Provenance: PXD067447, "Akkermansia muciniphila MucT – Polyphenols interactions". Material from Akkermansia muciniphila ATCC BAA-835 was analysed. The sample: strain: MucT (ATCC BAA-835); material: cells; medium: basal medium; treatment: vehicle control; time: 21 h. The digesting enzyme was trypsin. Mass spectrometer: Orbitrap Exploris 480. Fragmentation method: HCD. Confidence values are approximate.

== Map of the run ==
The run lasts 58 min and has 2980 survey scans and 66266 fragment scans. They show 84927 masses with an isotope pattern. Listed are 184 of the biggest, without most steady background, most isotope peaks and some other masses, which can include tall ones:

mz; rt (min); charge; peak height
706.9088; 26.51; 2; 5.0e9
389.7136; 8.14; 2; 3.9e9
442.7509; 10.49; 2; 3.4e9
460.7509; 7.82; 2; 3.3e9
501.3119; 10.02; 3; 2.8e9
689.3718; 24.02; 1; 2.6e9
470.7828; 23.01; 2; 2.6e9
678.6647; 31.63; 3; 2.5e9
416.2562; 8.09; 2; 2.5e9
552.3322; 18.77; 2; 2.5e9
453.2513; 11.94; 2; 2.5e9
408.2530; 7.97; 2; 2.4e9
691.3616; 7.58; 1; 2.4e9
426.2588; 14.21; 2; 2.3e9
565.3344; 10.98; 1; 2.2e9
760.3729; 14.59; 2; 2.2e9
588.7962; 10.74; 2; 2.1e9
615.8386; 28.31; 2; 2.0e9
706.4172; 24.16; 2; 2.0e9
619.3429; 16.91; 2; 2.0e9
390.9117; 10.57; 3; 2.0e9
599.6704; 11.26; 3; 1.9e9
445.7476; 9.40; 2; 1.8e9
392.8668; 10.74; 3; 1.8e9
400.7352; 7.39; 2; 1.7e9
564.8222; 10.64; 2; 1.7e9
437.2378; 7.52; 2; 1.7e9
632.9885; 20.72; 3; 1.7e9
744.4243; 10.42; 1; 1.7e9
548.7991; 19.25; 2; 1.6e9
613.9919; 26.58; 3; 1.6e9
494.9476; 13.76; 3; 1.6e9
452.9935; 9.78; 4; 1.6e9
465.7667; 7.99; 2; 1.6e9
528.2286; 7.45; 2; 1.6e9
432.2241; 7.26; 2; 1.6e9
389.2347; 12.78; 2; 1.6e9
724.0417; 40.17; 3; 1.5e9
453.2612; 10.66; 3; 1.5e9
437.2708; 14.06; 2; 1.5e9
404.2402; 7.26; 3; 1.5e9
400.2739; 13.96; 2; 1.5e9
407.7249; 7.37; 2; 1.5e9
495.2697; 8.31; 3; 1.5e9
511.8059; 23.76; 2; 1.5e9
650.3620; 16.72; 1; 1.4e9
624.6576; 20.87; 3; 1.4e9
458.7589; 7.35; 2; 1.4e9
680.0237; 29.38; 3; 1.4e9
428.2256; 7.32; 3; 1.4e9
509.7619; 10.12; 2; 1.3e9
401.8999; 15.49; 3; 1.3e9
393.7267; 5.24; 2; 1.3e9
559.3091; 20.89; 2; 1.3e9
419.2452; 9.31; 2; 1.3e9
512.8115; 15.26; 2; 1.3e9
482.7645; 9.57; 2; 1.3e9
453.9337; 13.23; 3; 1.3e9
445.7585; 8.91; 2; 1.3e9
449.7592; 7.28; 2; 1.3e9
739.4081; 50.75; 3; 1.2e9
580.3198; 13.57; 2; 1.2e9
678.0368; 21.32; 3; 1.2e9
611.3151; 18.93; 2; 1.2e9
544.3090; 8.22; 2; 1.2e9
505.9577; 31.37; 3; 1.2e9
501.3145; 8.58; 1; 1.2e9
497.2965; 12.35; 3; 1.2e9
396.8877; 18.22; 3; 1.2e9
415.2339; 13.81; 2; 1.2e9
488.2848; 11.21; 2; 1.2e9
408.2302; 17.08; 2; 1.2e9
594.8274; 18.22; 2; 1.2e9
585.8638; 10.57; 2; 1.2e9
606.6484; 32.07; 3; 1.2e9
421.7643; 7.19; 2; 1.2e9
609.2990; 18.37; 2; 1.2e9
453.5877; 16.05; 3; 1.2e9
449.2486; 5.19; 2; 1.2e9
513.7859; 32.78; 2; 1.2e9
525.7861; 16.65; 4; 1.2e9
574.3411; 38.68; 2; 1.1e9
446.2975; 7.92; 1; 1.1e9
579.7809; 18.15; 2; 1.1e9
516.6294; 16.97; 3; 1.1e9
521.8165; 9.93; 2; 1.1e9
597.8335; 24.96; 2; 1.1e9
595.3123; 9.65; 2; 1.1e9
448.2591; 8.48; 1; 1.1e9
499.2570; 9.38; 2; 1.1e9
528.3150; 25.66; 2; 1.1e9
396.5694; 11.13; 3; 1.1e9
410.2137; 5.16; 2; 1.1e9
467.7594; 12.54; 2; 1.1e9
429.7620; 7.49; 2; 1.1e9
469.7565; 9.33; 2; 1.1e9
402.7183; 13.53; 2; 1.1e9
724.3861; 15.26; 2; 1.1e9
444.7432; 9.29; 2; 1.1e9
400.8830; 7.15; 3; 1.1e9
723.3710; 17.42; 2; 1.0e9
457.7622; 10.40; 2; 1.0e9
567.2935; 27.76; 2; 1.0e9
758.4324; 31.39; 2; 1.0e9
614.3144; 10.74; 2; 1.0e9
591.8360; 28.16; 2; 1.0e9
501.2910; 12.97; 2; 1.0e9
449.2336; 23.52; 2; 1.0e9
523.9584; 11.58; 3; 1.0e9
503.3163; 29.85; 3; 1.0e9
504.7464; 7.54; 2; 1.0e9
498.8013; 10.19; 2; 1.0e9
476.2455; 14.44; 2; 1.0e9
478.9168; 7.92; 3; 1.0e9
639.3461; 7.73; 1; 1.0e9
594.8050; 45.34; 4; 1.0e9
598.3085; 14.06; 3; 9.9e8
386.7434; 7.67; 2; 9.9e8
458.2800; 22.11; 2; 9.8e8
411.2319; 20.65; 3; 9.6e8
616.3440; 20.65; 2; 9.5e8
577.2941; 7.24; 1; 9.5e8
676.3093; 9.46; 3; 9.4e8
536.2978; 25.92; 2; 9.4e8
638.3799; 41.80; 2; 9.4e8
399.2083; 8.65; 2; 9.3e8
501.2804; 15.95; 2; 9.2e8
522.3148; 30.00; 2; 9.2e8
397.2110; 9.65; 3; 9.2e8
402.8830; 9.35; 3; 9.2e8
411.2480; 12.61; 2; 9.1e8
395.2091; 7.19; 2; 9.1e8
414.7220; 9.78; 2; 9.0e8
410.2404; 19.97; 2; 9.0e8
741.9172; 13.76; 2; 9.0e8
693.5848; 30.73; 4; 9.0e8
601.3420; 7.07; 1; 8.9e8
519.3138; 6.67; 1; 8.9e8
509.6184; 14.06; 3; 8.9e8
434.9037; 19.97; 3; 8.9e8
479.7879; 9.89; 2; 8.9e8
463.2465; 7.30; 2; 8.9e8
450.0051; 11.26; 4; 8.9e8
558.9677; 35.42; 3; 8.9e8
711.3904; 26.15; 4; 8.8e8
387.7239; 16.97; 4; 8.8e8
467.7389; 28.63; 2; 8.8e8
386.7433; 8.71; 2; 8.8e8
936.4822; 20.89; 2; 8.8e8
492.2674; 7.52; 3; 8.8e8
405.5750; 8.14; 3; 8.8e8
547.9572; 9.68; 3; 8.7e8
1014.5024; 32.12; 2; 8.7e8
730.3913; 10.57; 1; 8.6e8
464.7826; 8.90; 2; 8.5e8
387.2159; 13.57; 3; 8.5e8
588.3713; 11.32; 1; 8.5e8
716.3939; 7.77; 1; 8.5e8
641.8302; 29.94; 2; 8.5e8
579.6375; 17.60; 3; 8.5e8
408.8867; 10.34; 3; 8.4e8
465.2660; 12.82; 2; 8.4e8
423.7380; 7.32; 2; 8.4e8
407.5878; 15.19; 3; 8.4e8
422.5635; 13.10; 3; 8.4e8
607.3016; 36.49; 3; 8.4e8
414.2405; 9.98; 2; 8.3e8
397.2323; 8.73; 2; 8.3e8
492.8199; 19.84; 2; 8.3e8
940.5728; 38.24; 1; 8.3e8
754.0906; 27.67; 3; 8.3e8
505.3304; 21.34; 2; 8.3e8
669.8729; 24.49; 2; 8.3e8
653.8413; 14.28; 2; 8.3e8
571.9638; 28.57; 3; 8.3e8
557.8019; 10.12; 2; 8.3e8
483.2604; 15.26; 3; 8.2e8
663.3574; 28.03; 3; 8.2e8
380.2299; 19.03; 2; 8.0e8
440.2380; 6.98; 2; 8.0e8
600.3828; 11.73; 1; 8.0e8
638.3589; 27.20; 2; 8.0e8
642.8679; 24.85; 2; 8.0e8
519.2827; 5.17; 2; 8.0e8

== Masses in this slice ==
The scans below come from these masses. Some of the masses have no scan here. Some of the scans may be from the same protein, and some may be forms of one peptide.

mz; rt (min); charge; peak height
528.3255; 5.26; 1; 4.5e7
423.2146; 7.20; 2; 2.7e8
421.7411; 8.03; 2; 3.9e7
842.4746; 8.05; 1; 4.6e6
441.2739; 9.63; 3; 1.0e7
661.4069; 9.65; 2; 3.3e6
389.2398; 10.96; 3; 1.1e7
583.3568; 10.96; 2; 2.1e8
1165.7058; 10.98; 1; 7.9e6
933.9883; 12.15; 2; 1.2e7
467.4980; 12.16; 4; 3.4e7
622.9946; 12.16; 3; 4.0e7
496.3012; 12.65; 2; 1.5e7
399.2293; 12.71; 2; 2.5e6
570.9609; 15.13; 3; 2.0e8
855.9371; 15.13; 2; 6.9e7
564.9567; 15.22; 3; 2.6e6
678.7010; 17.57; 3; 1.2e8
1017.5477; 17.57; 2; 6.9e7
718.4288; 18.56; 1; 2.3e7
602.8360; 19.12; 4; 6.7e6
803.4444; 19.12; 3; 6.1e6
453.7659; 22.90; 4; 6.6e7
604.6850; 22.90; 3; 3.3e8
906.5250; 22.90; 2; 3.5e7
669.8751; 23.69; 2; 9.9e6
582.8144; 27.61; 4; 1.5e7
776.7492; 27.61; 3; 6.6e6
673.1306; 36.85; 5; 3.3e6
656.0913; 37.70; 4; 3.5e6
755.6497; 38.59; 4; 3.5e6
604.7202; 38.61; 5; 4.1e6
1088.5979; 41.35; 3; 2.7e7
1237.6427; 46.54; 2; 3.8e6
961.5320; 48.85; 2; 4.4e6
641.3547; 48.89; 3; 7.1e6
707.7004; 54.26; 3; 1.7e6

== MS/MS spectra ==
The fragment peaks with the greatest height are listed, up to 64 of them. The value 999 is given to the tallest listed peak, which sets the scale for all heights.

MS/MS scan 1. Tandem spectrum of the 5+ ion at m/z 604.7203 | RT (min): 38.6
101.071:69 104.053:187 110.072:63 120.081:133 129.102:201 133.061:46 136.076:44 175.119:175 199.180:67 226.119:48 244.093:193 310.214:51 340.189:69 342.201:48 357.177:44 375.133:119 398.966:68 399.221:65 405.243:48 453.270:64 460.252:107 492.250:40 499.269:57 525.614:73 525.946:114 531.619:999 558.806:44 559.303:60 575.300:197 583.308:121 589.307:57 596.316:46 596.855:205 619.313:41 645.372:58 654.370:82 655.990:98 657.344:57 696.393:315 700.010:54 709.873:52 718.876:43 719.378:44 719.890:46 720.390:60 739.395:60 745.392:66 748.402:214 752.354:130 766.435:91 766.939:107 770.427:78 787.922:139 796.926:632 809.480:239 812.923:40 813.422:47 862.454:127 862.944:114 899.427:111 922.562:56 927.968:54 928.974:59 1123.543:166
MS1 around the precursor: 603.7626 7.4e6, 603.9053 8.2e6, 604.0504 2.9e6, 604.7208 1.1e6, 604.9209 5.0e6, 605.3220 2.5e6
Marked peaks: 101.07 is Q immonium, 104.05 is M immonium, 110.07 is H immonium, 175.12 is y1, 226.12 is b2-H2O, 244.09 is int. DQ, 340.19 is b6-NH3(2+), 342.20 is int. LLD, 357.18 is int. LDQ, 375.13 is int. DQM, 405.24 is b7(2+), 453.27 is b8-NH3(2+), 499.27 is y13(3+), 531.62 is y14(3+), 575.30 is y15(3+), 583.31 is b5, 596.86 is y10(2+), 654.37 is y11(2+), 696.39 is b6, 700.01 is y18(3+), 719.89 is y12(2+), 720.39 is y12(2+) M+1, 739.40 is y13-H2O(2+), 748.40 is y13(2+), 787.92 is y14-H2O(2+), 796.93 is y14(2+), 809.48 is b7, 862.45 is y15(2+), 922.56 is b8, 927.97 is y16(2+)
Call: DKPELILLDQMMPGMDGHGVLRELRR
Estimated confidence: 0.90
Alternatives: none in contention
Protein: Two component transcriptional regulator, winged helix family (Amuc_1110, B2UR51)

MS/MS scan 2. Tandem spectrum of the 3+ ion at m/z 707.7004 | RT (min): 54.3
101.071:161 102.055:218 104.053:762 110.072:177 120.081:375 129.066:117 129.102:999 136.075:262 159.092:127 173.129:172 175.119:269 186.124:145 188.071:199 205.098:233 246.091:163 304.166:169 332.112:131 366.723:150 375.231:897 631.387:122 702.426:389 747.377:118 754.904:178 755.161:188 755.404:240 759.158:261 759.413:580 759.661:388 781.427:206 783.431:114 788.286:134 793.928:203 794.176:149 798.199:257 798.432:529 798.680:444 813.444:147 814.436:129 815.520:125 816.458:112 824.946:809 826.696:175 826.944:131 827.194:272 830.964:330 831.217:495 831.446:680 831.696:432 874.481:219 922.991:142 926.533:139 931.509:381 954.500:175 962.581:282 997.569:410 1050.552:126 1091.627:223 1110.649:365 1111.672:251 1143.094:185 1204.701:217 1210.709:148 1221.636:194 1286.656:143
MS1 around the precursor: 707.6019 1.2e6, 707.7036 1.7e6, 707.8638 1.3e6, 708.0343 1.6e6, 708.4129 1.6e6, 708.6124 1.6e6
Marked peaks: 101.07 is a2, 102.06 is E immonium, 104.05 is M immonium, 120.08 is F immonium, 129.07 is b2, 129.10 is y1-H2O, 332.11 is int. SDE, 631.39 is y5, 702.43 is y6, 781.43 is y13(2+), 815.52 is y7, 824.95 is y14(2+), 874.48 is y15(2+), 922.99 is y16-NH3(2+), 931.51 is y16(2+), 962.58 is y8, 1091.63 is y9, 1204.70 is y10
Call: AGMNVSDEILEFLASRIQK
Estimated confidence: 0.90
Alternatives: none in contention
Protein: Chromosomal replication initiator protein DnaA (dnaA, B2UL60)

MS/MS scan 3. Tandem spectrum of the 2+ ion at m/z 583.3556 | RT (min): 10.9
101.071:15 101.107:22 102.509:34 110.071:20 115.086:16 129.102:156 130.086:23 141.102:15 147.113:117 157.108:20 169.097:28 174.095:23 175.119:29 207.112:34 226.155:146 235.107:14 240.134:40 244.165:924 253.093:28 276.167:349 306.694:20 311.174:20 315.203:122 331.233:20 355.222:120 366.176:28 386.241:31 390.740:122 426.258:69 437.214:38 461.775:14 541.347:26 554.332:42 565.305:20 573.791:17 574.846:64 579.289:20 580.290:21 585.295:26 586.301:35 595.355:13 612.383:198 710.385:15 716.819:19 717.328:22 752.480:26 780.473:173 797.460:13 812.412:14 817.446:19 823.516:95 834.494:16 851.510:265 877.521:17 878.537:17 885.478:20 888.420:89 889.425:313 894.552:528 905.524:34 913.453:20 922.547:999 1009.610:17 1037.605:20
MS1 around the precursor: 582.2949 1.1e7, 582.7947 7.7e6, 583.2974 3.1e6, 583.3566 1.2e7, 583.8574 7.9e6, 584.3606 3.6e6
Marked peaks: 101.11 is K immonium, 129.10 is y1-H2O, 130.09 is y1-NH3, 141.10 is int. AP-CO, 147.11 is y1, 169.10 is int. AP, 226.16 is y2-H2O, 240.13 is int. AAP, 244.17 is y2, 306.69 is b6(2+), 311.17 is int. AAPA, 315.20 is y3, 355.22 is b7(2+), 386.24 is y4, 390.74 is b8(2+), 426.26 is b9(2+), 461.78 is b10(2+), 541.35 is b5, 554.33 is y6, 574.85 is p-NH3(2+), 595.36 is b6-NH3, 612.38 is b6, 752.48 is a8, 780.47 is b8, 823.52 is a9, 851.51 is b9, 894.55 is a10, 905.52 is b10-NH3, 922.55 is b10, 1009.61 is y11
Call: RLVTAAPAAAPK
Estimated confidence: 0.99
Alternatives: none in contention
Protein: Uncharacterized protein (Amuc_0126, B2ULS6)

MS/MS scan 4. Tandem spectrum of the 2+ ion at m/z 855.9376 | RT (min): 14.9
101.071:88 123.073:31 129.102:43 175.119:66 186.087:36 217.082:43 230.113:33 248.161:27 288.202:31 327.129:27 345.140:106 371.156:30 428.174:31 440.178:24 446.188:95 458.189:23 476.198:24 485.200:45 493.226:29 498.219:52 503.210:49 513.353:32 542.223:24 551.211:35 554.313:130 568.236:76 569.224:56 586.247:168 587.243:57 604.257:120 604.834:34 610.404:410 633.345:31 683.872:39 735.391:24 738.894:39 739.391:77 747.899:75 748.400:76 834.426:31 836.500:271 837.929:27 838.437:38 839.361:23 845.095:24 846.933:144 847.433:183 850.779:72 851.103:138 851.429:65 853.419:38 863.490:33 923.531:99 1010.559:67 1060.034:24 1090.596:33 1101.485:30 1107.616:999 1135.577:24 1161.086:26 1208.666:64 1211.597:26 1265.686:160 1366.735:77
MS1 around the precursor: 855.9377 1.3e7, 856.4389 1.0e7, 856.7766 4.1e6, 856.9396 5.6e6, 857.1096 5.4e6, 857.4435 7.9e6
Marked peaks: 101.07 is Q immonium, 175.12 is y1, 217.08 is b2, 230.11 is int. QT, 288.20 is y2, 327.13 is b3-H2O, 345.14 is b3, 428.17 is b4-H2O, 446.19 is b4, 485.20 is b5-H2O, 498.22 is int. PSSPE, 503.21 is b5, 513.35 is y4, 554.31 is y10(2+), 586.25 is b6-H2O, 604.26 is b6, 604.83 is y11(2+), 610.40 is y5, 633.35 is y12(2+), 683.87 is y13(2+), 738.89 is y14-H2O(2+), 739.39 is y14-NH3(2+), 747.90 is y14(2+), 748.40 is y14(2+) M+1, 836.50 is y7, 846.93 is p-H2O(2+), 847.43 is p-H2O(2+) M+1, 923.53 is y8, 1010.56 is y9, 1090.60 is y10-NH3, 1107.62 is y10, 1208.67 is y11, 1265.69 is y12, 1366.74 is y13
Call: TDQTGTPSSPEPPKLR
Estimated confidence: 0.99
Alternatives: none in contention
Protein: Uncharacterized protein (Amuc_0126, B2ULS6)

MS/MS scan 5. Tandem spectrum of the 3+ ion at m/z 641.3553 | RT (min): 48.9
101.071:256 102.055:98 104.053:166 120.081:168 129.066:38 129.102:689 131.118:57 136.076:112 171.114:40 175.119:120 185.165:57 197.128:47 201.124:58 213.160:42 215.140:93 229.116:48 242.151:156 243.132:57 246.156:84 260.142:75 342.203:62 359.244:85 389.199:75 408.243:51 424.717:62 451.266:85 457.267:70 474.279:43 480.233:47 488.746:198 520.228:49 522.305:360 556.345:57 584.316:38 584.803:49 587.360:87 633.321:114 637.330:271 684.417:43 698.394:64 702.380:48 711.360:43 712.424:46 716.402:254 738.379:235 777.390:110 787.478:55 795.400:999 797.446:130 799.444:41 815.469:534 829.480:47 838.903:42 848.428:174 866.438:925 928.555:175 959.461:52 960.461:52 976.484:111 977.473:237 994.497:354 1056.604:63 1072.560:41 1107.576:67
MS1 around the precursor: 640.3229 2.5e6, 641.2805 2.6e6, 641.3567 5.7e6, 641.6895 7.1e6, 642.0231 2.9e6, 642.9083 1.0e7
Marked peaks: 101.07 is Q immonium, 102.06 is E immonium, 104.05 is M immonium, 129.07 is int. AG, 136.08 is Y immonium, 175.12 is y1, 185.17 is int. VL-CO, 197.13 is int. TL-H2O, 213.16 is int. VL, 215.14 is int. TL, 242.15 is int. LQ, 243.13 is int. LE, 246.16 is y2, 260.14 is b2, 342.20 is int. LEV, 359.24 is y3, 389.20 is y7-H2O(2+), 408.24 is b7(2+), 424.72 is y8-H2O(2+), 457.27 is int. TLLE, 474.28 is b4, 488.75 is y9-H2O(2+), 522.31 is y4, 587.36 is b5, 637.33 is y5, 698.39 is b6-H2O, 716.40 is b6, 738.38 is y6, 777.39 is y7-H2O, 787.48 is a7, 795.40 is y7, 815.47 is b7, 848.43 is y8-H2O, 866.44 is y8, 928.56 is b8, 976.48 is y9-H2O, 977.47 is y9-NH3, 994.50 is y9, 1056.60 is b9, 1107.58 is y10
Call: MKTLLEVLQAGTDYLAR
Estimated confidence: 0.99
Alternatives: none in contention
Protein: Release factor glutamine methyltransferase (prmC, B2ULA0)

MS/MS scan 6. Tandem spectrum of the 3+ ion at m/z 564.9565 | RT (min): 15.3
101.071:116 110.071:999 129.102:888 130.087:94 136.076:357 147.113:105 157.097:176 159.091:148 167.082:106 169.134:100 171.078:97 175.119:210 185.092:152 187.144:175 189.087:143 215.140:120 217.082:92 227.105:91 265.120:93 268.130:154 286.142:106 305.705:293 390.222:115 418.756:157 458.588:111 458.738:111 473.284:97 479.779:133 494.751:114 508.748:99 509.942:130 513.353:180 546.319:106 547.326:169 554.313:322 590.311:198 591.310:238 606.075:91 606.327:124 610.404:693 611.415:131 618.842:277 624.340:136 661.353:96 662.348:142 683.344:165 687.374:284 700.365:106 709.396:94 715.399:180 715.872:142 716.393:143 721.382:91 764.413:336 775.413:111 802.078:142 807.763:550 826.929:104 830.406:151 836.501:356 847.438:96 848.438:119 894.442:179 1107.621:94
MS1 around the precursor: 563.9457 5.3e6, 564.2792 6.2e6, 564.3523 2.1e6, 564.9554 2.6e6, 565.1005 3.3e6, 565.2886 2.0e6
Marked peaks: 101.07 is Q immonium, 175.12 is y1, 189.09 is a2, 217.08 is b2, 268.13 is int. T[Dehydrated]PS, 305.71 is y5(2+), 418.76 is y7(2+), 513.35 is y4, 554.31 is y10(2+), 610.40 is y5, 624.34 is y12(2+), 836.50 is y7, 1107.62 is y10
Call: TDQTGT[Dehydrated]PSSPEPPKLR
Estimated confidence: 0.35
Alternatives: none in contention
Protein: Uncharacterized protein (Amuc_0126, B2ULS6), if the peptide is right

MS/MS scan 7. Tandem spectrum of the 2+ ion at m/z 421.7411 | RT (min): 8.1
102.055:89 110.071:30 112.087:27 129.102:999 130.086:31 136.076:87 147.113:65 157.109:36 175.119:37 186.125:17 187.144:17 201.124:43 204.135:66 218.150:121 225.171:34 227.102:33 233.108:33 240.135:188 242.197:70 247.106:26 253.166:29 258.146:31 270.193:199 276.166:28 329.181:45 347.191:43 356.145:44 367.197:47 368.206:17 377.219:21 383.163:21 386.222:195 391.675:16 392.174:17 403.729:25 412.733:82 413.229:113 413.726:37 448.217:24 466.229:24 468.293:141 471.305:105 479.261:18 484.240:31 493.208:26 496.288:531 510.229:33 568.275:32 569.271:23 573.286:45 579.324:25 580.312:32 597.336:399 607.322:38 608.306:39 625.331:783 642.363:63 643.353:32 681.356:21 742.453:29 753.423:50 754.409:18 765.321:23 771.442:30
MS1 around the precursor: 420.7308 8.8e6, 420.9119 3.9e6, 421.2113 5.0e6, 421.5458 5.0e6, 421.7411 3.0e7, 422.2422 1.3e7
Marked peaks: 102.06 is E immonium, 112.09 is R-NH3 immonium, 201.12 is y2-NH3, 218.15 is y2, 227.10 is int. PE, 240.14 is b4-NH3(2+), 242.20 is a2, 253.17 is b2-NH3, 258.15 is int. EK, 270.19 is b2, 329.18 is y3-H2O, 347.19 is y3, 356.15 is int. PEE, 368.21 is b6-H2O(2+), 377.22 is b6(2+), 412.73 is p-H2O(2+), 413.23 is p-NH3(2+), 468.29 is a4, 479.26 is b4-NH3, 484.24 is int. PEEK, 496.29 is b4, 573.29 is y5, 597.34 is a5, 607.32 is b5-H2O, 608.31 is b5-NH3, 625.33 is b5, 753.42 is b6
Call: RIPEEKA
Estimated confidence: 0.98
Alternatives: none in contention
Protein: Two component transcriptional regulator, winged helix family (Amuc_1110, B2UR51)

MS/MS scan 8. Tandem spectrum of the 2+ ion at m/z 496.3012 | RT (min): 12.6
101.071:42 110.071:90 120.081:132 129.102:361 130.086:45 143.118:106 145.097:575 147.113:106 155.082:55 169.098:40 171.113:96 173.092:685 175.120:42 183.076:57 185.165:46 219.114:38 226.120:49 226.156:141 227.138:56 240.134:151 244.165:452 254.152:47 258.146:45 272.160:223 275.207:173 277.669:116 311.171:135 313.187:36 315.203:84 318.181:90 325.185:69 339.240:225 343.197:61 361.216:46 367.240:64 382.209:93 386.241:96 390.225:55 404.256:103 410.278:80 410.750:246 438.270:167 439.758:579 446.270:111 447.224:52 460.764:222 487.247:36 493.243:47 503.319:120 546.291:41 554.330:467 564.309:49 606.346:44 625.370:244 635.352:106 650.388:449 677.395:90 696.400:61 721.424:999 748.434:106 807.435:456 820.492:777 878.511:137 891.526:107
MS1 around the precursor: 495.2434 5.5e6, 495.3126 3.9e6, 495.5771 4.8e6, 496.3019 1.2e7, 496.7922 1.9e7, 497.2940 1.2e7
Relative to scan 3, this peptide measures about 174.11 Da lighter. Recurring here: scan 3's y1, y2, y3, y4 and y6. Shifted by that mass: scan 3's b6 to 438.27 (b5 here), b9 to 677.40 (b8 here), b10 to 748.43 (b9 here).
Marked peaks: 129.10 is y1-H2O, 130.09 is y1-NH3, 147.11 is y1, 185.17 is a2, 226.12 is int. T[Dehydrated]AA, 226.16 is y2-H2O, 227.14 is y2-NH3, 240.13 is int. AAP, 244.17 is y2, 254.15 is int. VT[Dehydrated]A, 277.67 is y6(2+), 311.17 is int. AAPA, 313.19 is y7(2+), 315.20 is y3, 325.19 is int. VT[Dehydrated]AA, 386.24 is y4, 390.23 is y9(2+), 410.28 is a5, 438.27 is b5, 439.76 is y10(2+), 554.33 is y6, 625.37 is y7, 677.40 is b8, 696.40 is y8, 748.43 is b9, 878.51 is y10
Call: LVT[Dehydrated]AAPAAAPK
Estimated confidence: 0.90
Alternatives: none in contention
Protein: Uncharacterized protein (Amuc_0126, B2ULS6)

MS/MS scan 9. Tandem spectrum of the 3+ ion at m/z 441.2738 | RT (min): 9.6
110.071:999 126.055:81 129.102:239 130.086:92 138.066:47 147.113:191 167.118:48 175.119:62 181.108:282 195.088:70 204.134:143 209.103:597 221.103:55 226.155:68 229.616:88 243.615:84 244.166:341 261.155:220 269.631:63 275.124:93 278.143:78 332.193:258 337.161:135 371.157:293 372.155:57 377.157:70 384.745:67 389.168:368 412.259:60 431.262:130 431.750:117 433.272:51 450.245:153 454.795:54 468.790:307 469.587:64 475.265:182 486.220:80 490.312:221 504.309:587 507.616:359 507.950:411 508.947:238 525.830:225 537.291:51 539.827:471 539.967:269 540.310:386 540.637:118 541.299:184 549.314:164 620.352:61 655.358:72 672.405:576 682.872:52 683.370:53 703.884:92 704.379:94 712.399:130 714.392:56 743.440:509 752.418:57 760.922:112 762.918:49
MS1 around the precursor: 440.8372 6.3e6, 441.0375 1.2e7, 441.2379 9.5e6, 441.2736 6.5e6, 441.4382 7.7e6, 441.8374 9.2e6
Relative to scan 3, this peptide measures about 156.10 Da heavier. Recurring here: that scan's y1 and y2. Shifted by that mass, divided by the ion's charge: scan 3's b6(2+) to 384.75 (b7(2+) here), b7(2+) to 433.27 (b8(2+) here), b8(2+) to 468.79 (b9(2+) here), b9(2+) to 504.31 (b10(2+) here), b10(2+) to 539.83 (b11(2+) here).
Marked peaks: 129.10 is y1-H2O, 130.09 is y1-NH3, 147.11 is y1, 226.16 is y2-H2O, 244.17 is y2, 384.75 is b7(2+), 433.27 is b8(2+), 468.79 is b9(2+), 504.31 is b10(2+), 539.83 is b11(2+)
Call: RRLVTAAPAAAPK
Estimated confidence: 0.99
Alternatives: none in contention
Protein: Uncharacterized protein (Amuc_0126, B2ULS6)

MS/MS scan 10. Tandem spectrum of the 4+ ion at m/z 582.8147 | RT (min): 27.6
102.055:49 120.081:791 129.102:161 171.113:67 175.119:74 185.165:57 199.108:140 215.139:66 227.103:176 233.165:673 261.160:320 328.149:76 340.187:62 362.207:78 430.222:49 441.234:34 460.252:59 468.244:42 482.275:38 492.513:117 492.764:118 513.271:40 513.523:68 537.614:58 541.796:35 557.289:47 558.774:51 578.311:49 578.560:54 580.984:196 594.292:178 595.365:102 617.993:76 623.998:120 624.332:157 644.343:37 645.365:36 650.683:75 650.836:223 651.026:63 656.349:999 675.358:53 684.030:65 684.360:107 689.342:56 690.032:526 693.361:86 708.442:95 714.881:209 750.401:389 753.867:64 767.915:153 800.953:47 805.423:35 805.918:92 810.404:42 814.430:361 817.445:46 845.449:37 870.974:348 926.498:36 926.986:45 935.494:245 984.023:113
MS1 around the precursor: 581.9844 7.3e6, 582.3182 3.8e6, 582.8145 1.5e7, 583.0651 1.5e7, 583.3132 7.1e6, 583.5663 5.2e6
Marked peaks: 102.06 is E immonium, 120.08 is F immonium, 171.11 is int. TP-CO, 175.12 is y1, 199.11 is int. TP, 215.14 is int. LT, 227.10 is int. PE, 233.17 is a2, 261.16 is b2, 328.15 is int. TPE, 340.19 is int. PEL, 362.21 is b3, 430.22 is y7(2+), 441.23 is int. LTPE, 468.24 is int. PELQ, 492.51 is y17(4+), 492.76 is y17(4+) M+1, 558.77 is y9(2+), 578.31 is p-H2O(4+), 578.56 is p-NH3(4+), 580.98 is y15(3+), 594.29 is y10(2+), 624.00 is y16(3+), 624.33 is y16(3+) M+1, 650.84 is y11(2+), 656.35 is y17(3+), 690.03 is y18(3+), 714.88 is y12(2+), 750.40 is y13(2+), 805.42 is y14-H2O(2+), 805.92 is y14-NH3(2+), 814.43 is y14(2+), 870.97 is y15(2+), 926.99 is y16-NH3(2+), 935.49 is y16(2+), 984.02 is y17(2+)
Call: FLTPELQAKLAQEQEEAARR
Estimated confidence: 0.99
Alternatives: none in contention
Protein: Uncharacterized protein (Amuc_0126, B2ULS6)

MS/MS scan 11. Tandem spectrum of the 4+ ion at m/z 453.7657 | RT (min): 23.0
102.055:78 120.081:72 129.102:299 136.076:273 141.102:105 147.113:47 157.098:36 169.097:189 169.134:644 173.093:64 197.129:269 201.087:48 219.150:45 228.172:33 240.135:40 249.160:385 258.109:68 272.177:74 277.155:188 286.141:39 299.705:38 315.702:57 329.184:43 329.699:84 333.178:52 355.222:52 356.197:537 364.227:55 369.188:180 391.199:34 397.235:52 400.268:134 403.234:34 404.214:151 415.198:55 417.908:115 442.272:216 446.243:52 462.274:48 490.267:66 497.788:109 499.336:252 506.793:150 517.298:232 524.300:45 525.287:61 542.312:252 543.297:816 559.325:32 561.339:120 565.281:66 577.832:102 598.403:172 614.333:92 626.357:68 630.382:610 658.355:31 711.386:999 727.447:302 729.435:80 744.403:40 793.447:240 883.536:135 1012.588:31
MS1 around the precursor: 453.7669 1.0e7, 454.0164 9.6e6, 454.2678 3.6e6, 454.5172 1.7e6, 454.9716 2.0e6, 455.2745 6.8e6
Marked peaks: 102.06 is E immonium, 120.08 is F immonium, 228.17 is b2, 240.14 is int. PAA, 258.11 is int. AEG, 286.14 is int. EGV, 299.71 is y5(2+), 329.70 is b6(2+), 355.22 is y6-H2O(2+), 364.23 is y6(2+), 400.27 is y3, 417.91 is y12(3+), 442.27 is y8(2+), 462.27 is int. KFVS, 497.79 is y9-H2O(2+), 499.34 is y4, 506.79 is y9(2+), 542.31 is y10(2+), 543.30 is b11(2+), 561.34 is b5, 577.83 is y11(2+), 598.40 is y5, 626.36 is y12(2+), 727.45 is y6, 729.44 is b7, 883.54 is y8, 1012.59 is y9
Call: VKFVSPAAEGVEVVKPR
Estimated confidence: 0.98
Alternatives: none in contention
Protein: Uncharacterized protein (Amuc_0126, B2ULS6)

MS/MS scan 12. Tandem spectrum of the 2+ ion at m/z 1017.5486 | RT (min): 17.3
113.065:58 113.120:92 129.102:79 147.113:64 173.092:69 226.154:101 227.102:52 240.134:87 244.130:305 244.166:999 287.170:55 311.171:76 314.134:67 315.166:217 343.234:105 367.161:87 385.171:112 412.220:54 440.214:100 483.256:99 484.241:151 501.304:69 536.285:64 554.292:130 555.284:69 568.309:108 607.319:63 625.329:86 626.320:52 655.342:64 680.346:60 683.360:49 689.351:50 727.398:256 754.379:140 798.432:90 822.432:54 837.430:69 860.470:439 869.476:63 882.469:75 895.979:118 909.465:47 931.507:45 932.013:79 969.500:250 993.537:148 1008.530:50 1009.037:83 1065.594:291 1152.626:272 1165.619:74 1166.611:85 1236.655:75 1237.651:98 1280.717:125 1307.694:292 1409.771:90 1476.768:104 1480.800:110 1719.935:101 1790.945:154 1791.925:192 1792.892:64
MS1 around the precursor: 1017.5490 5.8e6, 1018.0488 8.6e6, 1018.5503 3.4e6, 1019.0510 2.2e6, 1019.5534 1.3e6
Marked peaks: 129.10 is y1-H2O, 147.11 is y1, 173.09 is b2, 226.15 is y2-H2O, 227.10 is int. PE, 240.13 is int. AAP, 244.13 is b3, 244.17 is y2, 287.17 is a4, 311.17 is int. AAAP, 314.13 is int. PES, 315.17 is b4, 343.23 is y3, 385.17 is int. APES, 412.22 is b5, 440.21 is int. PAAAE, 483.26 is b6, 484.24 is int. PESAV, 501.30 is y5, 536.29 is b7-H2O, 554.29 is b7, 568.31 is y12-NH3(2+), 607.32 is b8-H2O, 625.33 is b8, 727.40 is y7, 754.38 is b9, 798.43 is y8, 837.43 is b19-H2O(2+), 860.47 is y18(2+), 869.48 is y9, 882.47 is b10, 895.98 is b20(2+), 931.51 is y20(2+), 932.01 is y20(2+) M+1, 969.50 is b11, 1008.53 is p-H2O(2+), 1009.04 is p-NH3(2+), 1065.59 is y11, 1152.63 is y12, 1165.62 is b13, 1236.66 is b14, 1237.65 is b14 M+1, 1280.72 is y13, 1307.69 is b15, 1409.77 is y14, 1480.80 is y15, 1719.94 is y18, 1790.95 is b20
Call: TAAAPAAAEKSPVAAPESAVPK
Estimated confidence: 0.99
Alternatives: none in contention
Protein: Uncharacterized protein (Amuc_0126, B2ULS6)

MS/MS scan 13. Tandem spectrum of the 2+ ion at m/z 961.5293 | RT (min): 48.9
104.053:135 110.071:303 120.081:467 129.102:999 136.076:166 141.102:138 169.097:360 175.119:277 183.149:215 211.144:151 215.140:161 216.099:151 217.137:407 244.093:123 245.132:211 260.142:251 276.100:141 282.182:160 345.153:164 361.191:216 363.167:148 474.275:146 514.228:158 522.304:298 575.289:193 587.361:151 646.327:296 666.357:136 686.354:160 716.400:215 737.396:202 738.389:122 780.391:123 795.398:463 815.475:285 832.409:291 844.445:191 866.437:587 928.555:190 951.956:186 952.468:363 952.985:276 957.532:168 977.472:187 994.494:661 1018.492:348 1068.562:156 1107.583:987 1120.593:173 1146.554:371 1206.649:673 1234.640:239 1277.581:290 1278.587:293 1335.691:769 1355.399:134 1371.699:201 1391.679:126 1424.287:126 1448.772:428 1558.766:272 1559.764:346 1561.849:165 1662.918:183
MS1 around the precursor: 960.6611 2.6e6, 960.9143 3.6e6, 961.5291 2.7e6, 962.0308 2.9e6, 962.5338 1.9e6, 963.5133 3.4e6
Same neutral mass as scan 5, in a different charge state and at about the same time. Recurring here: that scan's b8, y1, y4, y6, y7, y8, y9 and y10.
Marked peaks: 104.05 is M immonium, 136.08 is Y immonium, 175.12 is y1, 215.14 is int. TL, 260.14 is b2, 361.19 is b3, 474.28 is b4, 522.30 is y4, 587.36 is b5, 716.40 is b6, 738.39 is y6, 795.40 is y7, 815.48 is b7, 866.44 is y8, 928.56 is b8, 977.47 is y9-NH3, 994.49 is y9, 1107.58 is y10, 1206.65 is y11, 1335.69 is y12, 1448.77 is y13, 1561.85 is y14, 1662.92 is y15
Call: MKTLLEVLQAGTDYLAR
Estimated confidence: 0.99
Alternatives: none in contention
Protein: Release factor glutamine methyltransferase (prmC, B2ULA0)
Likely interfering peptide: QSFPALMQWWAAQNSR, 2+, precursor 960.96. Ions: 216.10 is b2, 363.17 is b3, 575.29 is y5, 646.33 is y6, 832.41 is y7, 1018.49 is y8, 1277.58 is y10, 1558.77 is y13

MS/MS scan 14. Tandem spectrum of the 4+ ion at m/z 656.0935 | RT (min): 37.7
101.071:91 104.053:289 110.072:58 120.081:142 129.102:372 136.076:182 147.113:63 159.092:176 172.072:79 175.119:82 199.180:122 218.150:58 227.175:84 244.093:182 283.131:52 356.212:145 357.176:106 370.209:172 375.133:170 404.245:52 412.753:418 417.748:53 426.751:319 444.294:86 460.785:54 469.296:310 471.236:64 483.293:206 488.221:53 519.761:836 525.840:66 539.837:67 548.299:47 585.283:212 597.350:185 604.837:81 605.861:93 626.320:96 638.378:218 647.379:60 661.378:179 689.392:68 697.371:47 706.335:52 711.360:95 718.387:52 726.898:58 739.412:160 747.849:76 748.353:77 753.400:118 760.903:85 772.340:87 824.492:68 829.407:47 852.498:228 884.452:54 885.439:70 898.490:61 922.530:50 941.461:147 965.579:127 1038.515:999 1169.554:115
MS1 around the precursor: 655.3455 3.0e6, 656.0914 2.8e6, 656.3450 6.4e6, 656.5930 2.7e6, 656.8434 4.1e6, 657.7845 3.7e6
Marked peaks: 101.07 is Q immonium, 104.05 is M immonium, 110.07 is H immonium, 175.12 is y1, 199.18 is int. LI-CO, 227.18 is int. LI, 244.09 is int. DQ, 357.18 is int. LDQ, 370.21 is b6(2+), 375.13 is int. DQM, 417.75 is b7-H2O(2+), 426.75 is b7(2+), 444.29 is y4, 471.24 is y9(2+), 483.29 is b8(2+), 488.22 is int. LDQM, 519.76 is y10(2+), 539.84 is b9(2+), 585.28 is y11(2+), 597.35 is b10(2+), 626.32 is b5, 638.38 is y6, 661.38 is b11(2+), 718.39 is b12-NH3(2+), 726.90 is b12(2+), 739.41 is b6, 753.40 is y7, 772.34 is y14(2+), 852.50 is b7, 884.45 is y8, 885.44 is y16(2+), 941.46 is y9, 965.58 is b8, 1038.52 is y10, 1169.55 is y11
Call: RDKPELILLDQMMPGMDGHGVLR
Estimated confidence: 0.99
Alternatives: none in contention
Protein: Two component transcriptional regulator, winged helix family (Amuc_1110, B2UR51)

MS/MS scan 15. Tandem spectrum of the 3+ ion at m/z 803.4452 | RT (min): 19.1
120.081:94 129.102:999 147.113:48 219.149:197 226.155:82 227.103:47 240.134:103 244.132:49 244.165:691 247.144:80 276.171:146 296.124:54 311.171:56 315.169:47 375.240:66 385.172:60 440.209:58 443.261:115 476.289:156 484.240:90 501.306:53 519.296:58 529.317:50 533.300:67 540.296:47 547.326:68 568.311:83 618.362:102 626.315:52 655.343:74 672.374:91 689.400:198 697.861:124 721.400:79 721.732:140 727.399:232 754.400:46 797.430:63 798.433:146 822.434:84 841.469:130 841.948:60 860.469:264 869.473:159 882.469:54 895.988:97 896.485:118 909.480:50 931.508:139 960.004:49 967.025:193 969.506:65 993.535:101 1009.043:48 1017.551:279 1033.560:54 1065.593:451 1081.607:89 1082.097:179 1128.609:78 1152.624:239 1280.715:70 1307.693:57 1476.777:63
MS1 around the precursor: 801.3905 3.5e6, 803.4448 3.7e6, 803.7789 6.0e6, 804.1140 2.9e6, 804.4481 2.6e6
Compared with scan 12, this peptide measures about 374.23 Da heavier. Recurring here: scan 12's y7, y8, y9, y11, y12, y13, y18(2+) and y20(2+). Shifted by that mass: scan 12's b2 to 547.33 (b5 here), b3 to 618.36 (b6 here), b4 to 689.40 (b7 here), b9 to 1128.61 (b12 here).
Marked peaks: 120.08 is F immonium, 129.10 is y1-H2O, 147.11 is y1, 219.15 is a2, 226.16 is y2-H2O, 227.10 is int. PE, 240.13 is int. AAP, 244.13 is int. TAA, 244.17 is y2, 247.14 is b2, 276.17 is int. FK, 311.17 is int. AAAP, 315.17 is int. TAAA, 375.24 is b3, 385.17 is int. APES, 476.29 is b4, 484.24 is int. PESAV, 501.31 is y5, 529.32 is b5-H2O, 533.30 is y11(2+), 547.33 is b5, 568.31 is y12-NH3(2+), 618.36 is b6, 672.37 is b14(2+), 689.40 is b7, 721.40 is y23(3+), 721.73 is y23(3+) M+1, 727.40 is y7, 797.43 is p-H2O(3+), 798.43 is y8, 841.47 is b18(2+), 860.47 is y18(2+), 869.47 is y9, 895.99 is y19(2+), 896.49 is y19(2+) M+1, 931.51 is y20(2+), 967.03 is y21(2+), 1009.04 is y22-NH3(2+), 1017.55 is y22(2+), 1033.56 is b22(2+), 1065.59 is y11, 1081.61 is y23(2+), 1128.61 is b12, 1152.62 is y12, 1280.72 is y13
Call: VFKTAAAPAAAEKSPVAAPESAVPK
Estimated confidence: 0.99
Alternatives: none in contention
Protein: Uncharacterized protein (Amuc_0126, B2ULS6)

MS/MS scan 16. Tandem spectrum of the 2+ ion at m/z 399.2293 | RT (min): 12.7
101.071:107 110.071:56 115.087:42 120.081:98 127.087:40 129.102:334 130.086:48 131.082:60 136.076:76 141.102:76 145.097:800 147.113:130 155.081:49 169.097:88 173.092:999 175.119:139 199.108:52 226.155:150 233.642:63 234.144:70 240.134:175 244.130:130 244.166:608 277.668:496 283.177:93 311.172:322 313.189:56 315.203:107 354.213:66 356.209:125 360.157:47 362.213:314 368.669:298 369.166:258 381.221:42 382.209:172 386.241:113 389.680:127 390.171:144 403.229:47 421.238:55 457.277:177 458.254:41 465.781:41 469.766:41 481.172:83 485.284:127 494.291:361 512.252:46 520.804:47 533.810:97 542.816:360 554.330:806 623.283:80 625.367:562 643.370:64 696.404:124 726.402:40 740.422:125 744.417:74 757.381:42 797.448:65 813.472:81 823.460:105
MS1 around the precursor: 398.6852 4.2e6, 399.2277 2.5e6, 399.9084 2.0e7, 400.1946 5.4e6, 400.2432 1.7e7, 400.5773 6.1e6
Relative to scan 3, the neutral mass is about 368.25 Da lighter. Recurring here: that scan's y1, y2, y3, y4 and y6. Moved by the same mass: that scan's b5 to 173.09 (b2 here), b6 to 244.13 (b3 here).
Marked peaks: 129.10 is y1-H2O, 130.09 is y1-NH3, 141.10 is int. AP-CO, 145.10 is a2, 147.11 is y1, 155.08 is b2-H2O, 169.10 is int. AP, 173.09 is b2, 226.16 is y2-H2O, 240.13 is int. AAP, 244.13 is b3, 244.17 is y2, 277.67 is y6(2+), 311.17 is int. AAPA, 313.19 is y7(2+), 315.20 is y3, 386.24 is y4, 457.28 is y5, 554.33 is y6, 625.37 is y7, 696.40 is y8, 797.45 is p
Call: TAAPAAAPK
Estimated confidence: 0.99
Alternatives: none in contention
Protein: Uncharacterized protein (Amuc_0126, B2ULS6)

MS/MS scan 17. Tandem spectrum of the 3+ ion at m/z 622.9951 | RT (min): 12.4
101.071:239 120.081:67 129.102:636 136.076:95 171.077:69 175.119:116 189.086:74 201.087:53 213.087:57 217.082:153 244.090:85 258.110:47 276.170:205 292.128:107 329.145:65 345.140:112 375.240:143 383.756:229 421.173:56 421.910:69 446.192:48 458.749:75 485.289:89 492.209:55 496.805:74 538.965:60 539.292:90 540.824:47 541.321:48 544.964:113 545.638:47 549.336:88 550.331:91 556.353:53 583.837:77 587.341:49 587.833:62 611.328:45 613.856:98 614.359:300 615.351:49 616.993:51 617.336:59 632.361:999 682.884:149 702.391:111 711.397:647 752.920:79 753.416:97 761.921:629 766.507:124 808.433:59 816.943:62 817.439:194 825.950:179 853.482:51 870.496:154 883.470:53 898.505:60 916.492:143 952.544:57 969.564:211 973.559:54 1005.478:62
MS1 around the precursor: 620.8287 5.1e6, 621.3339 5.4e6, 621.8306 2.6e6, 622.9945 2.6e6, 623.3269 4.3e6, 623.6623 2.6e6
Against scan 4, this peptide measures about 156.10 Da heavier. Recurring here: scan 4's b2, b3, b4 and y1. Shifted by that mass, divided by the ion's charge: that scan's y5 to 766.51 (y6 here), y10(2+) to 632.36 (y11(2+) here), y11(2+) to 682.88 (y12(2+) here), y12(2+) to 711.40 (y13(2+) here), y13(2+) to 761.92 (y14(2+) here).
Marked peaks: 101.07 is Q immonium, 175.12 is y1, 189.09 is a2, 217.08 is b2, 345.14 is b3, 375.24 is y6-NH3(2+), 383.76 is y6(2+), 446.19 is b4, 496.81 is y8(2+), 583.84 is y10(2+), 616.99 is p-H2O(3+), 632.36 is y11(2+), 682.88 is y12(2+), 702.39 is y13-H2O(2+), 711.40 is y13(2+), 752.92 is y14-H2O(2+), 753.42 is y14-NH3(2+), 761.92 is y14(2+), 766.51 is y6, 816.94 is y15-H2O(2+), 817.44 is y15-NH3(2+), 825.95 is y15(2+), 883.47 is y16(2+)
Call: TDQTGTPSSPEPPKLRR
Estimated confidence: 0.99
Alternatives: none in contention
Protein: Uncharacterized protein (Amuc_0126, B2ULS6)

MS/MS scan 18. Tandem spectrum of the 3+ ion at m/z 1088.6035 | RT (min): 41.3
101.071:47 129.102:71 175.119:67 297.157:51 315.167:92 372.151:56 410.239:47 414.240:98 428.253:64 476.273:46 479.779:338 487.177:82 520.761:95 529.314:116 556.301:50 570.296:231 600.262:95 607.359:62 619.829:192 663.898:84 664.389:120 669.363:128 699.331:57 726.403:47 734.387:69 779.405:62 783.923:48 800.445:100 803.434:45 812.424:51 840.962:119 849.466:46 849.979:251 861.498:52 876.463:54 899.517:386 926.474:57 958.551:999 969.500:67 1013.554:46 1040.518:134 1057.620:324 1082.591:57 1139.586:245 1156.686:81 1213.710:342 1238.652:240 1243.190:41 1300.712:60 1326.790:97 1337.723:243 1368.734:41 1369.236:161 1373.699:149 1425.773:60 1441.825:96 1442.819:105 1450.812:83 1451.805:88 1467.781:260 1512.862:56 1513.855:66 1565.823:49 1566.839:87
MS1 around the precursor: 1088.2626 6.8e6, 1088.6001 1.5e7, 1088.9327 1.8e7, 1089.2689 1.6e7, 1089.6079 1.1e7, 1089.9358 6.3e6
Marked peaks: 101.07 is Q immonium, 175.12 is y1, 297.16 is b3-H2O, 315.17 is b3, 414.24 is b4, 428.25 is int. SQVI, 479.78 is y9(2+), 520.76 is b9(2+), 529.31 is y10(2+), 570.30 is b10(2+), 607.36 is y12(2+), 619.83 is b11(2+), 663.90 is y13(2+), 669.36 is b12(2+), 779.41 is b7, 840.96 is y18-NH3(2+), 849.47 is y18(2+), 861.50 is y8, 926.47 is b8, 958.55 is y9, 1040.52 is b9, 1057.62 is y10, 1082.59 is p-NH3(3+), 1139.59 is b10, 1156.69 is y11, 1213.71 is y12, 1238.65 is b11, 1326.79 is y13, 1337.72 is b12, 1368.73 is y27(2+), 1369.24 is y27(2+) M+1, 1441.83 is y14, 1442.82 is y14 M+1, 1450.81 is b13, 1451.81 is b13 M+1, 1512.86 is y15, 1513.86 is y15 M+1, 1565.82 is b14, 1566.84 is b14 M+1
Call: VSQVIHDFNVVVIDGGAADLGVVPGSKLAVMR isolated at M+1
Estimated confidence: 0.90
Alternatives: none in contention
Protein: Uncharacterized protein (Amuc_1229, B2URG9)

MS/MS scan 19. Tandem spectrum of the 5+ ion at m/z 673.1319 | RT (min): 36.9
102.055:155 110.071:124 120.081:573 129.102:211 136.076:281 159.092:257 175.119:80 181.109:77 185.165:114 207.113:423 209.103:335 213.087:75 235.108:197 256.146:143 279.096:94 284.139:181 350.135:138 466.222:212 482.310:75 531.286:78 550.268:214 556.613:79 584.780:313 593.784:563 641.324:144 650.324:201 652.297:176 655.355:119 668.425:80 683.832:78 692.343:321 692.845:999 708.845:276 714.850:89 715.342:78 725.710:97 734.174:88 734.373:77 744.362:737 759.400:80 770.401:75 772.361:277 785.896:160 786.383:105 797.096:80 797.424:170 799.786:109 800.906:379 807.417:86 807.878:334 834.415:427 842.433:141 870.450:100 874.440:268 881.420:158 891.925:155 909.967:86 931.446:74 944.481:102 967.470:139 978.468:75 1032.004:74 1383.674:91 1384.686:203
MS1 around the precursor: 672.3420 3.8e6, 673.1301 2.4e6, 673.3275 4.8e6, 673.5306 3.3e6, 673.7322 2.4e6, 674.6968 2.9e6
Marked peaks: 102.06 is y1-H2O, 110.07 is H immonium, 120.08 is F immonium, 181.11 is a2, 209.10 is b2, 466.22 is b9(2+), 550.27 is b11(2+), 584.78 is b12-H2O(2+), 593.78 is b12(2+), 641.32 is b13-H2O(2+), 650.32 is b13(2+), 652.30 is y12(2+), 708.85 is y13(2+), 714.85 is b14(2+), 744.36 is y14(2+), 772.36 is b15(2+), 800.91 is y15(2+), 807.42 is y8, 807.88 is b16(2+), 874.44 is y16(2+), 881.42 is b17(2+), 909.97 is y17(2+), 931.45 is b9, 967.47 is y18(2+), 1032.00 is y19(2+)
Call: HAPPREDGAPASLEDAFLAITEEHMKKGGGET
Estimated confidence: 0.90
Alternatives: none in contention
Protein: ABC transporter related (Amuc_1381, B2UKT2)

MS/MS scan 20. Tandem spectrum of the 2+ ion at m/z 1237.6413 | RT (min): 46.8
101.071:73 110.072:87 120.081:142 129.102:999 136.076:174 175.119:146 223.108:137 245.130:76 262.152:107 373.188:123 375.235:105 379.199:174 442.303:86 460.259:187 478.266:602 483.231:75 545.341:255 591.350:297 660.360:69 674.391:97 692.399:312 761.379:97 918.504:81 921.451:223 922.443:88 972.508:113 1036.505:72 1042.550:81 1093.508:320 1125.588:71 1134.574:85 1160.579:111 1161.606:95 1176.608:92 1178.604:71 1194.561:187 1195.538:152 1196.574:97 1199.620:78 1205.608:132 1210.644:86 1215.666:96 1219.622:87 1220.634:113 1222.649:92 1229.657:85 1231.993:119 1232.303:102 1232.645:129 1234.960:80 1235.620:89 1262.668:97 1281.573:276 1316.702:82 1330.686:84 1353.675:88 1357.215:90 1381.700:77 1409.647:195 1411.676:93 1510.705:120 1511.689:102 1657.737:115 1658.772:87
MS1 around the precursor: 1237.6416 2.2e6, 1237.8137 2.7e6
Marked peaks: none
Call: no reliable match

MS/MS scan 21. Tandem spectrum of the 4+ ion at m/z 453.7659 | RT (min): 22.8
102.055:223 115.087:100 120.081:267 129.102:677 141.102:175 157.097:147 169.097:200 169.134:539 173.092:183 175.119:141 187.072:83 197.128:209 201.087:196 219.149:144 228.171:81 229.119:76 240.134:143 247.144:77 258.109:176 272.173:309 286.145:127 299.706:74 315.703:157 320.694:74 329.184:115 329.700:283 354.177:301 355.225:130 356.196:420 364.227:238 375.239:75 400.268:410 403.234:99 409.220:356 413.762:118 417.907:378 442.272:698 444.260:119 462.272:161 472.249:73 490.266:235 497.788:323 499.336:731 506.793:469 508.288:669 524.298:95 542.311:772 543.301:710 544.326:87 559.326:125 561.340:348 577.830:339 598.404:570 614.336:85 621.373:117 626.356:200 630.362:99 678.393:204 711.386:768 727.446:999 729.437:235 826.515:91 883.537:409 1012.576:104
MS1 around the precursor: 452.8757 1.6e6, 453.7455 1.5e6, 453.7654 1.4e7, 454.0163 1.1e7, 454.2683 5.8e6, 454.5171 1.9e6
Same precursor as scan 11 and at about the same time. Recurring here: scan 11's y8, y8(2+), y9, y9(2+), y10(2+), y11(2+), y12(2+) and y12(3+).
Marked peaks: 102.06 is E immonium, 120.08 is F immonium, 129.10 is int. GV-CO, 141.10 is int. PA-CO, 157.10 is int. GV, 169.10 is int. PA, 173.09 is int. AE-CO, 175.12 is y1, 187.07 is int. EG, 201.09 is int. AE, 219.15 is int. FV-CO, 228.17 is b2, 229.12 is int. VE, 240.13 is int. PAA, 247.14 is int. FV, 258.11 is int. AEG, 272.17 is y2, 299.71 is y5(2+), 320.69 is b6-H2O(2+), 329.70 is b6(2+), 355.23 is y6-H2O(2+), 364.23 is y6(2+), 375.24 is b3, 400.27 is y3, 413.76 is y7(2+), 417.91 is y12(3+), 442.27 is y8(2+), 462.27 is int. KFVS, 497.79 is y9-H2O(2+), 499.34 is y4, 506.79 is y9(2+), 542.31 is y10(2+), 543.30 is b11(2+), 561.34 is b5, 577.83 is y11(2+), 598.40 is y5, 626.36 is y12(2+), 727.45 is y6, 729.44 is b7, 826.52 is y7, 883.54 is y8, 1012.58 is y9
Call: VKFVSPAAEGVEVVKPR
Estimated confidence: 0.98
Alternatives: none in contention
Protein: Uncharacterized protein (Amuc_0126, B2ULS6)

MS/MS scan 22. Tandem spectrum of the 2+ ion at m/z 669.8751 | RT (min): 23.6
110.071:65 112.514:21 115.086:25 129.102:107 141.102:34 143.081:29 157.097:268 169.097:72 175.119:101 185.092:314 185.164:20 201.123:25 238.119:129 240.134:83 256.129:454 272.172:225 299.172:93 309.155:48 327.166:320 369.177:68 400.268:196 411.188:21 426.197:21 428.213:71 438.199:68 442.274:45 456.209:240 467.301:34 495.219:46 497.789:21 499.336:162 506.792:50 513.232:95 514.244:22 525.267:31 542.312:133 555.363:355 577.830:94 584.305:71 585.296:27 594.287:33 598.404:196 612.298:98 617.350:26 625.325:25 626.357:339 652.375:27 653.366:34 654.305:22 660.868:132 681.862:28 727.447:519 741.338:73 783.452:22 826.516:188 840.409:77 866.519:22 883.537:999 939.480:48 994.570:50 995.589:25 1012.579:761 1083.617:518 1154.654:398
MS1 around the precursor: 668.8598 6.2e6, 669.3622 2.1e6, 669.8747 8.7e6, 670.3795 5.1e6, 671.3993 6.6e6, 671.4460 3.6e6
Relative to scan 11, the neutral mass is about 473.30 Da lighter. The peaks in common include that scan's y6, y8, y8(2+), y9, y9(2+), y10(2+), y11(2+) and y12(2+). Moved by the same mass: scan 11's b7 to 256.13 (b3 here).
Marked peaks: 115.09 is int. AA-CO, 141.10 is int. PA-CO, 143.08 is int. AA, 157.10 is a2, 169.10 is int. PA, 175.12 is y1, 185.09 is b2, 238.12 is b3-H2O, 240.13 is int. PAA, 256.13 is b3, 272.17 is y2, 299.17 is a4, 309.16 is b4-H2O, 327.17 is b4, 369.18 is int. PAAE, 400.27 is y3, 426.20 is int. PAAEG, 428.21 is a5, 438.20 is b5-H2O, 442.27 is y8(2+), 456.21 is b5, 495.22 is b6-H2O, 497.79 is y9-H2O(2+), 499.34 is y4, 506.79 is y9(2+), 513.23 is b6, 525.27 is int. PAAEGV, 542.31 is y10(2+), 577.83 is y11(2+), 584.31 is a7, 594.29 is b7-H2O, 598.40 is y5, 612.30 is b7, 617.35 is y12-H2O(2+), 626.36 is y12(2+), 660.87 is p-H2O(2+), 727.45 is y6, 741.34 is b8, 826.52 is y7, 840.41 is b9, 883.54 is y8, 939.48 is b10, 994.57 is y9-H2O, 1012.58 is y9, 1083.62 is y10, 1154.65 is y11
Call: SPAAEGVEVVKPR
Estimated confidence: 0.99
Alternatives: none in contention
Protein: Uncharacterized protein (Amuc_0126, B2ULS6)

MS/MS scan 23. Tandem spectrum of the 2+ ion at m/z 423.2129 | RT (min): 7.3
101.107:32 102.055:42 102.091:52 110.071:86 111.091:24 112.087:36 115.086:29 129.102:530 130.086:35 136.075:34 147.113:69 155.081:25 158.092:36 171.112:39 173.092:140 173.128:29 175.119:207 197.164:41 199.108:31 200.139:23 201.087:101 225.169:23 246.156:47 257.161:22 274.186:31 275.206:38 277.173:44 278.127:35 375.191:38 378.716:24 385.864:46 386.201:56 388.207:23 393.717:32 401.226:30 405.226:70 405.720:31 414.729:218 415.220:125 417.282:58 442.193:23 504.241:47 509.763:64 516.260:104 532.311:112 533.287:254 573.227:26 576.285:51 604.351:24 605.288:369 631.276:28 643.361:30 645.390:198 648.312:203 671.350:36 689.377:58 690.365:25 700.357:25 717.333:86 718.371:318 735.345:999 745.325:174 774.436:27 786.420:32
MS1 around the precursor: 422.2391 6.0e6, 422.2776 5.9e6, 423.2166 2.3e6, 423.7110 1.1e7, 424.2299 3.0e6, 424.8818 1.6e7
Marked peaks: 101.11 is K immonium, 110.07 is H immonium, 129.10 is y1-H2O, 130.09 is y1-NH3, 147.11 is y1, 415.22 is y3, 516.26 is y4, 631.28 is y5
Call: TLDTHMK
Estimated confidence: 0.90
Alternatives: none in contention
Protein: Two component transcriptional regulator, winged helix family (Amuc_1110, B2UR51)

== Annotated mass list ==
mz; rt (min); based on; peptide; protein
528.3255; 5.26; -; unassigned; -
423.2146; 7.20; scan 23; TLDTHMK; Two component transcriptional regulator, winged helix family (B2UR51)
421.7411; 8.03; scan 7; RIPEEKA; Two component transcriptional regulator, winged helix family (B2UR51)
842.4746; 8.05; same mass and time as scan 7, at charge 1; RIPEEKA; Two component transcriptional regulator, winged helix family (B2UR51)
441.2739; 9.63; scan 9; RRLVTAAPAAAPK; Uncharacterized protein (B2ULS6)
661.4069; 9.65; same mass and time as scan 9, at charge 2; RRLVTAAPAAAPK; Uncharacterized protein (B2ULS6)
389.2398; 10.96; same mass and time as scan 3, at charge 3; RLVTAAPAAAPK; Uncharacterized protein (B2ULS6)
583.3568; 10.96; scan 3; RLVTAAPAAAPK; Uncharacterized protein (B2ULS6)
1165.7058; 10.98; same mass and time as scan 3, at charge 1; RLVTAAPAAAPK; Uncharacterized protein (B2ULS6)
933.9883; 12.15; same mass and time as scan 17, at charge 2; TDQTGTPSSPEPPKLRR; Uncharacterized protein (B2ULS6)
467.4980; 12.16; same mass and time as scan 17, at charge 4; TDQTGTPSSPEPPKLRR; Uncharacterized protein (B2ULS6)
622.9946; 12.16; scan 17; TDQTGTPSSPEPPKLRR; Uncharacterized protein (B2ULS6)
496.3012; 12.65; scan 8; LVT[Dehydrated]AAPAAAPK; Uncharacterized protein (B2ULS6)
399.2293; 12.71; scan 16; TAAPAAAPK; Uncharacterized protein (B2ULS6)
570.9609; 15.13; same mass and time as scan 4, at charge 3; TDQTGTPSSPEPPKLR; Uncharacterized protein (B2ULS6)
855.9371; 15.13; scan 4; TDQTGTPSSPEPPKLR; Uncharacterized protein (B2ULS6)
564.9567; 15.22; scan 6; TDQTGT[Dehydrated]PSSPEPPKLR (only a guess); Uncharacterized protein (B2ULS6), if the peptide is right
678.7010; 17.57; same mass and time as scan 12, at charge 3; TAAAPAAAEKSPVAAPESAVPK; Uncharacterized protein (B2ULS6)
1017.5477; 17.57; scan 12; TAAAPAAAEKSPVAAPESAVPK; Uncharacterized protein (B2ULS6)
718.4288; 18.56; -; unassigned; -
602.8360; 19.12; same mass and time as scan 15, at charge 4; VFKTAAAPAAAEKSPVAAPESAVPK; Uncharacterized protein (B2ULS6)
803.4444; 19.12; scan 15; VFKTAAAPAAAEKSPVAAPESAVPK; Uncharacterized protein (B2ULS6)
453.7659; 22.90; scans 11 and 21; VKFVSPAAEGVEVVKPR; Uncharacterized protein (B2ULS6)
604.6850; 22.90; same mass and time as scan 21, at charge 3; VKFVSPAAEGVEVVKPR; Uncharacterized protein (B2ULS6)
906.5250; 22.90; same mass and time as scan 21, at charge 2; VKFVSPAAEGVEVVKPR; Uncharacterized protein (B2ULS6)
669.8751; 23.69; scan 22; SPAAEGVEVVKPR; Uncharacterized protein (B2ULS6)
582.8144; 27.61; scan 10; FLTPELQAKLAQEQEEAARR; Uncharacterized protein (B2ULS6)
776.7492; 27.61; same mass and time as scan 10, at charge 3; FLTPELQAKLAQEQEEAARR; Uncharacterized protein (B2ULS6)
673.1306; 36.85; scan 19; HAPPREDGAPASLEDAFLAITEEHMKKGGGET; ABC transporter related (B2UKT2)
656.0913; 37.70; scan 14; RDKPELILLDQMMPGMDGHGVLR; Two component transcriptional regulator, winged helix family (B2UR51)
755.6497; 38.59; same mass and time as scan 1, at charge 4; DKPELILLDQMMPGMDGHGVLRELRR; Two component transcriptional regulator, winged helix family (B2UR51)
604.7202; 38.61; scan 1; DKPELILLDQMMPGMDGHGVLRELRR; Two component transcriptional regulator, winged helix family (B2UR51)
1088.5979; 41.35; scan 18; VSQVIHDFNVVVIDGGAADLGVVPGSKLAVMR isolated at M+1; Uncharacterized protein (B2URG9)
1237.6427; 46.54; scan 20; unassigned; -
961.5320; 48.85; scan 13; MKTLLEVLQAGTDYLAR; prmC
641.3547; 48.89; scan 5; MKTLLEVLQAGTDYLAR; prmC
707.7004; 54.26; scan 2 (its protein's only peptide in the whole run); AGMNVSDEILEFLASRIQK; dnaA (rests on one peptide)

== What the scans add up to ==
- Scans 1, 7, 14 and 23: 4 peptides of Two component transcriptional regulator, winged helix family (Amuc_1110, B2UR51). These scans cover residues 43-69, 193-199 and 228-234 of its 234 residues.
- Scans 3, 4, 8, 9, 10, 11, 12, 15, 16, 17, 21 and 22: 11 peptides of Uncharacterized protein (Amuc_0126, B2ULS6). These scans cover residues 2-67 and 216-240 of its 769 residues. Scan 6 may belong here too.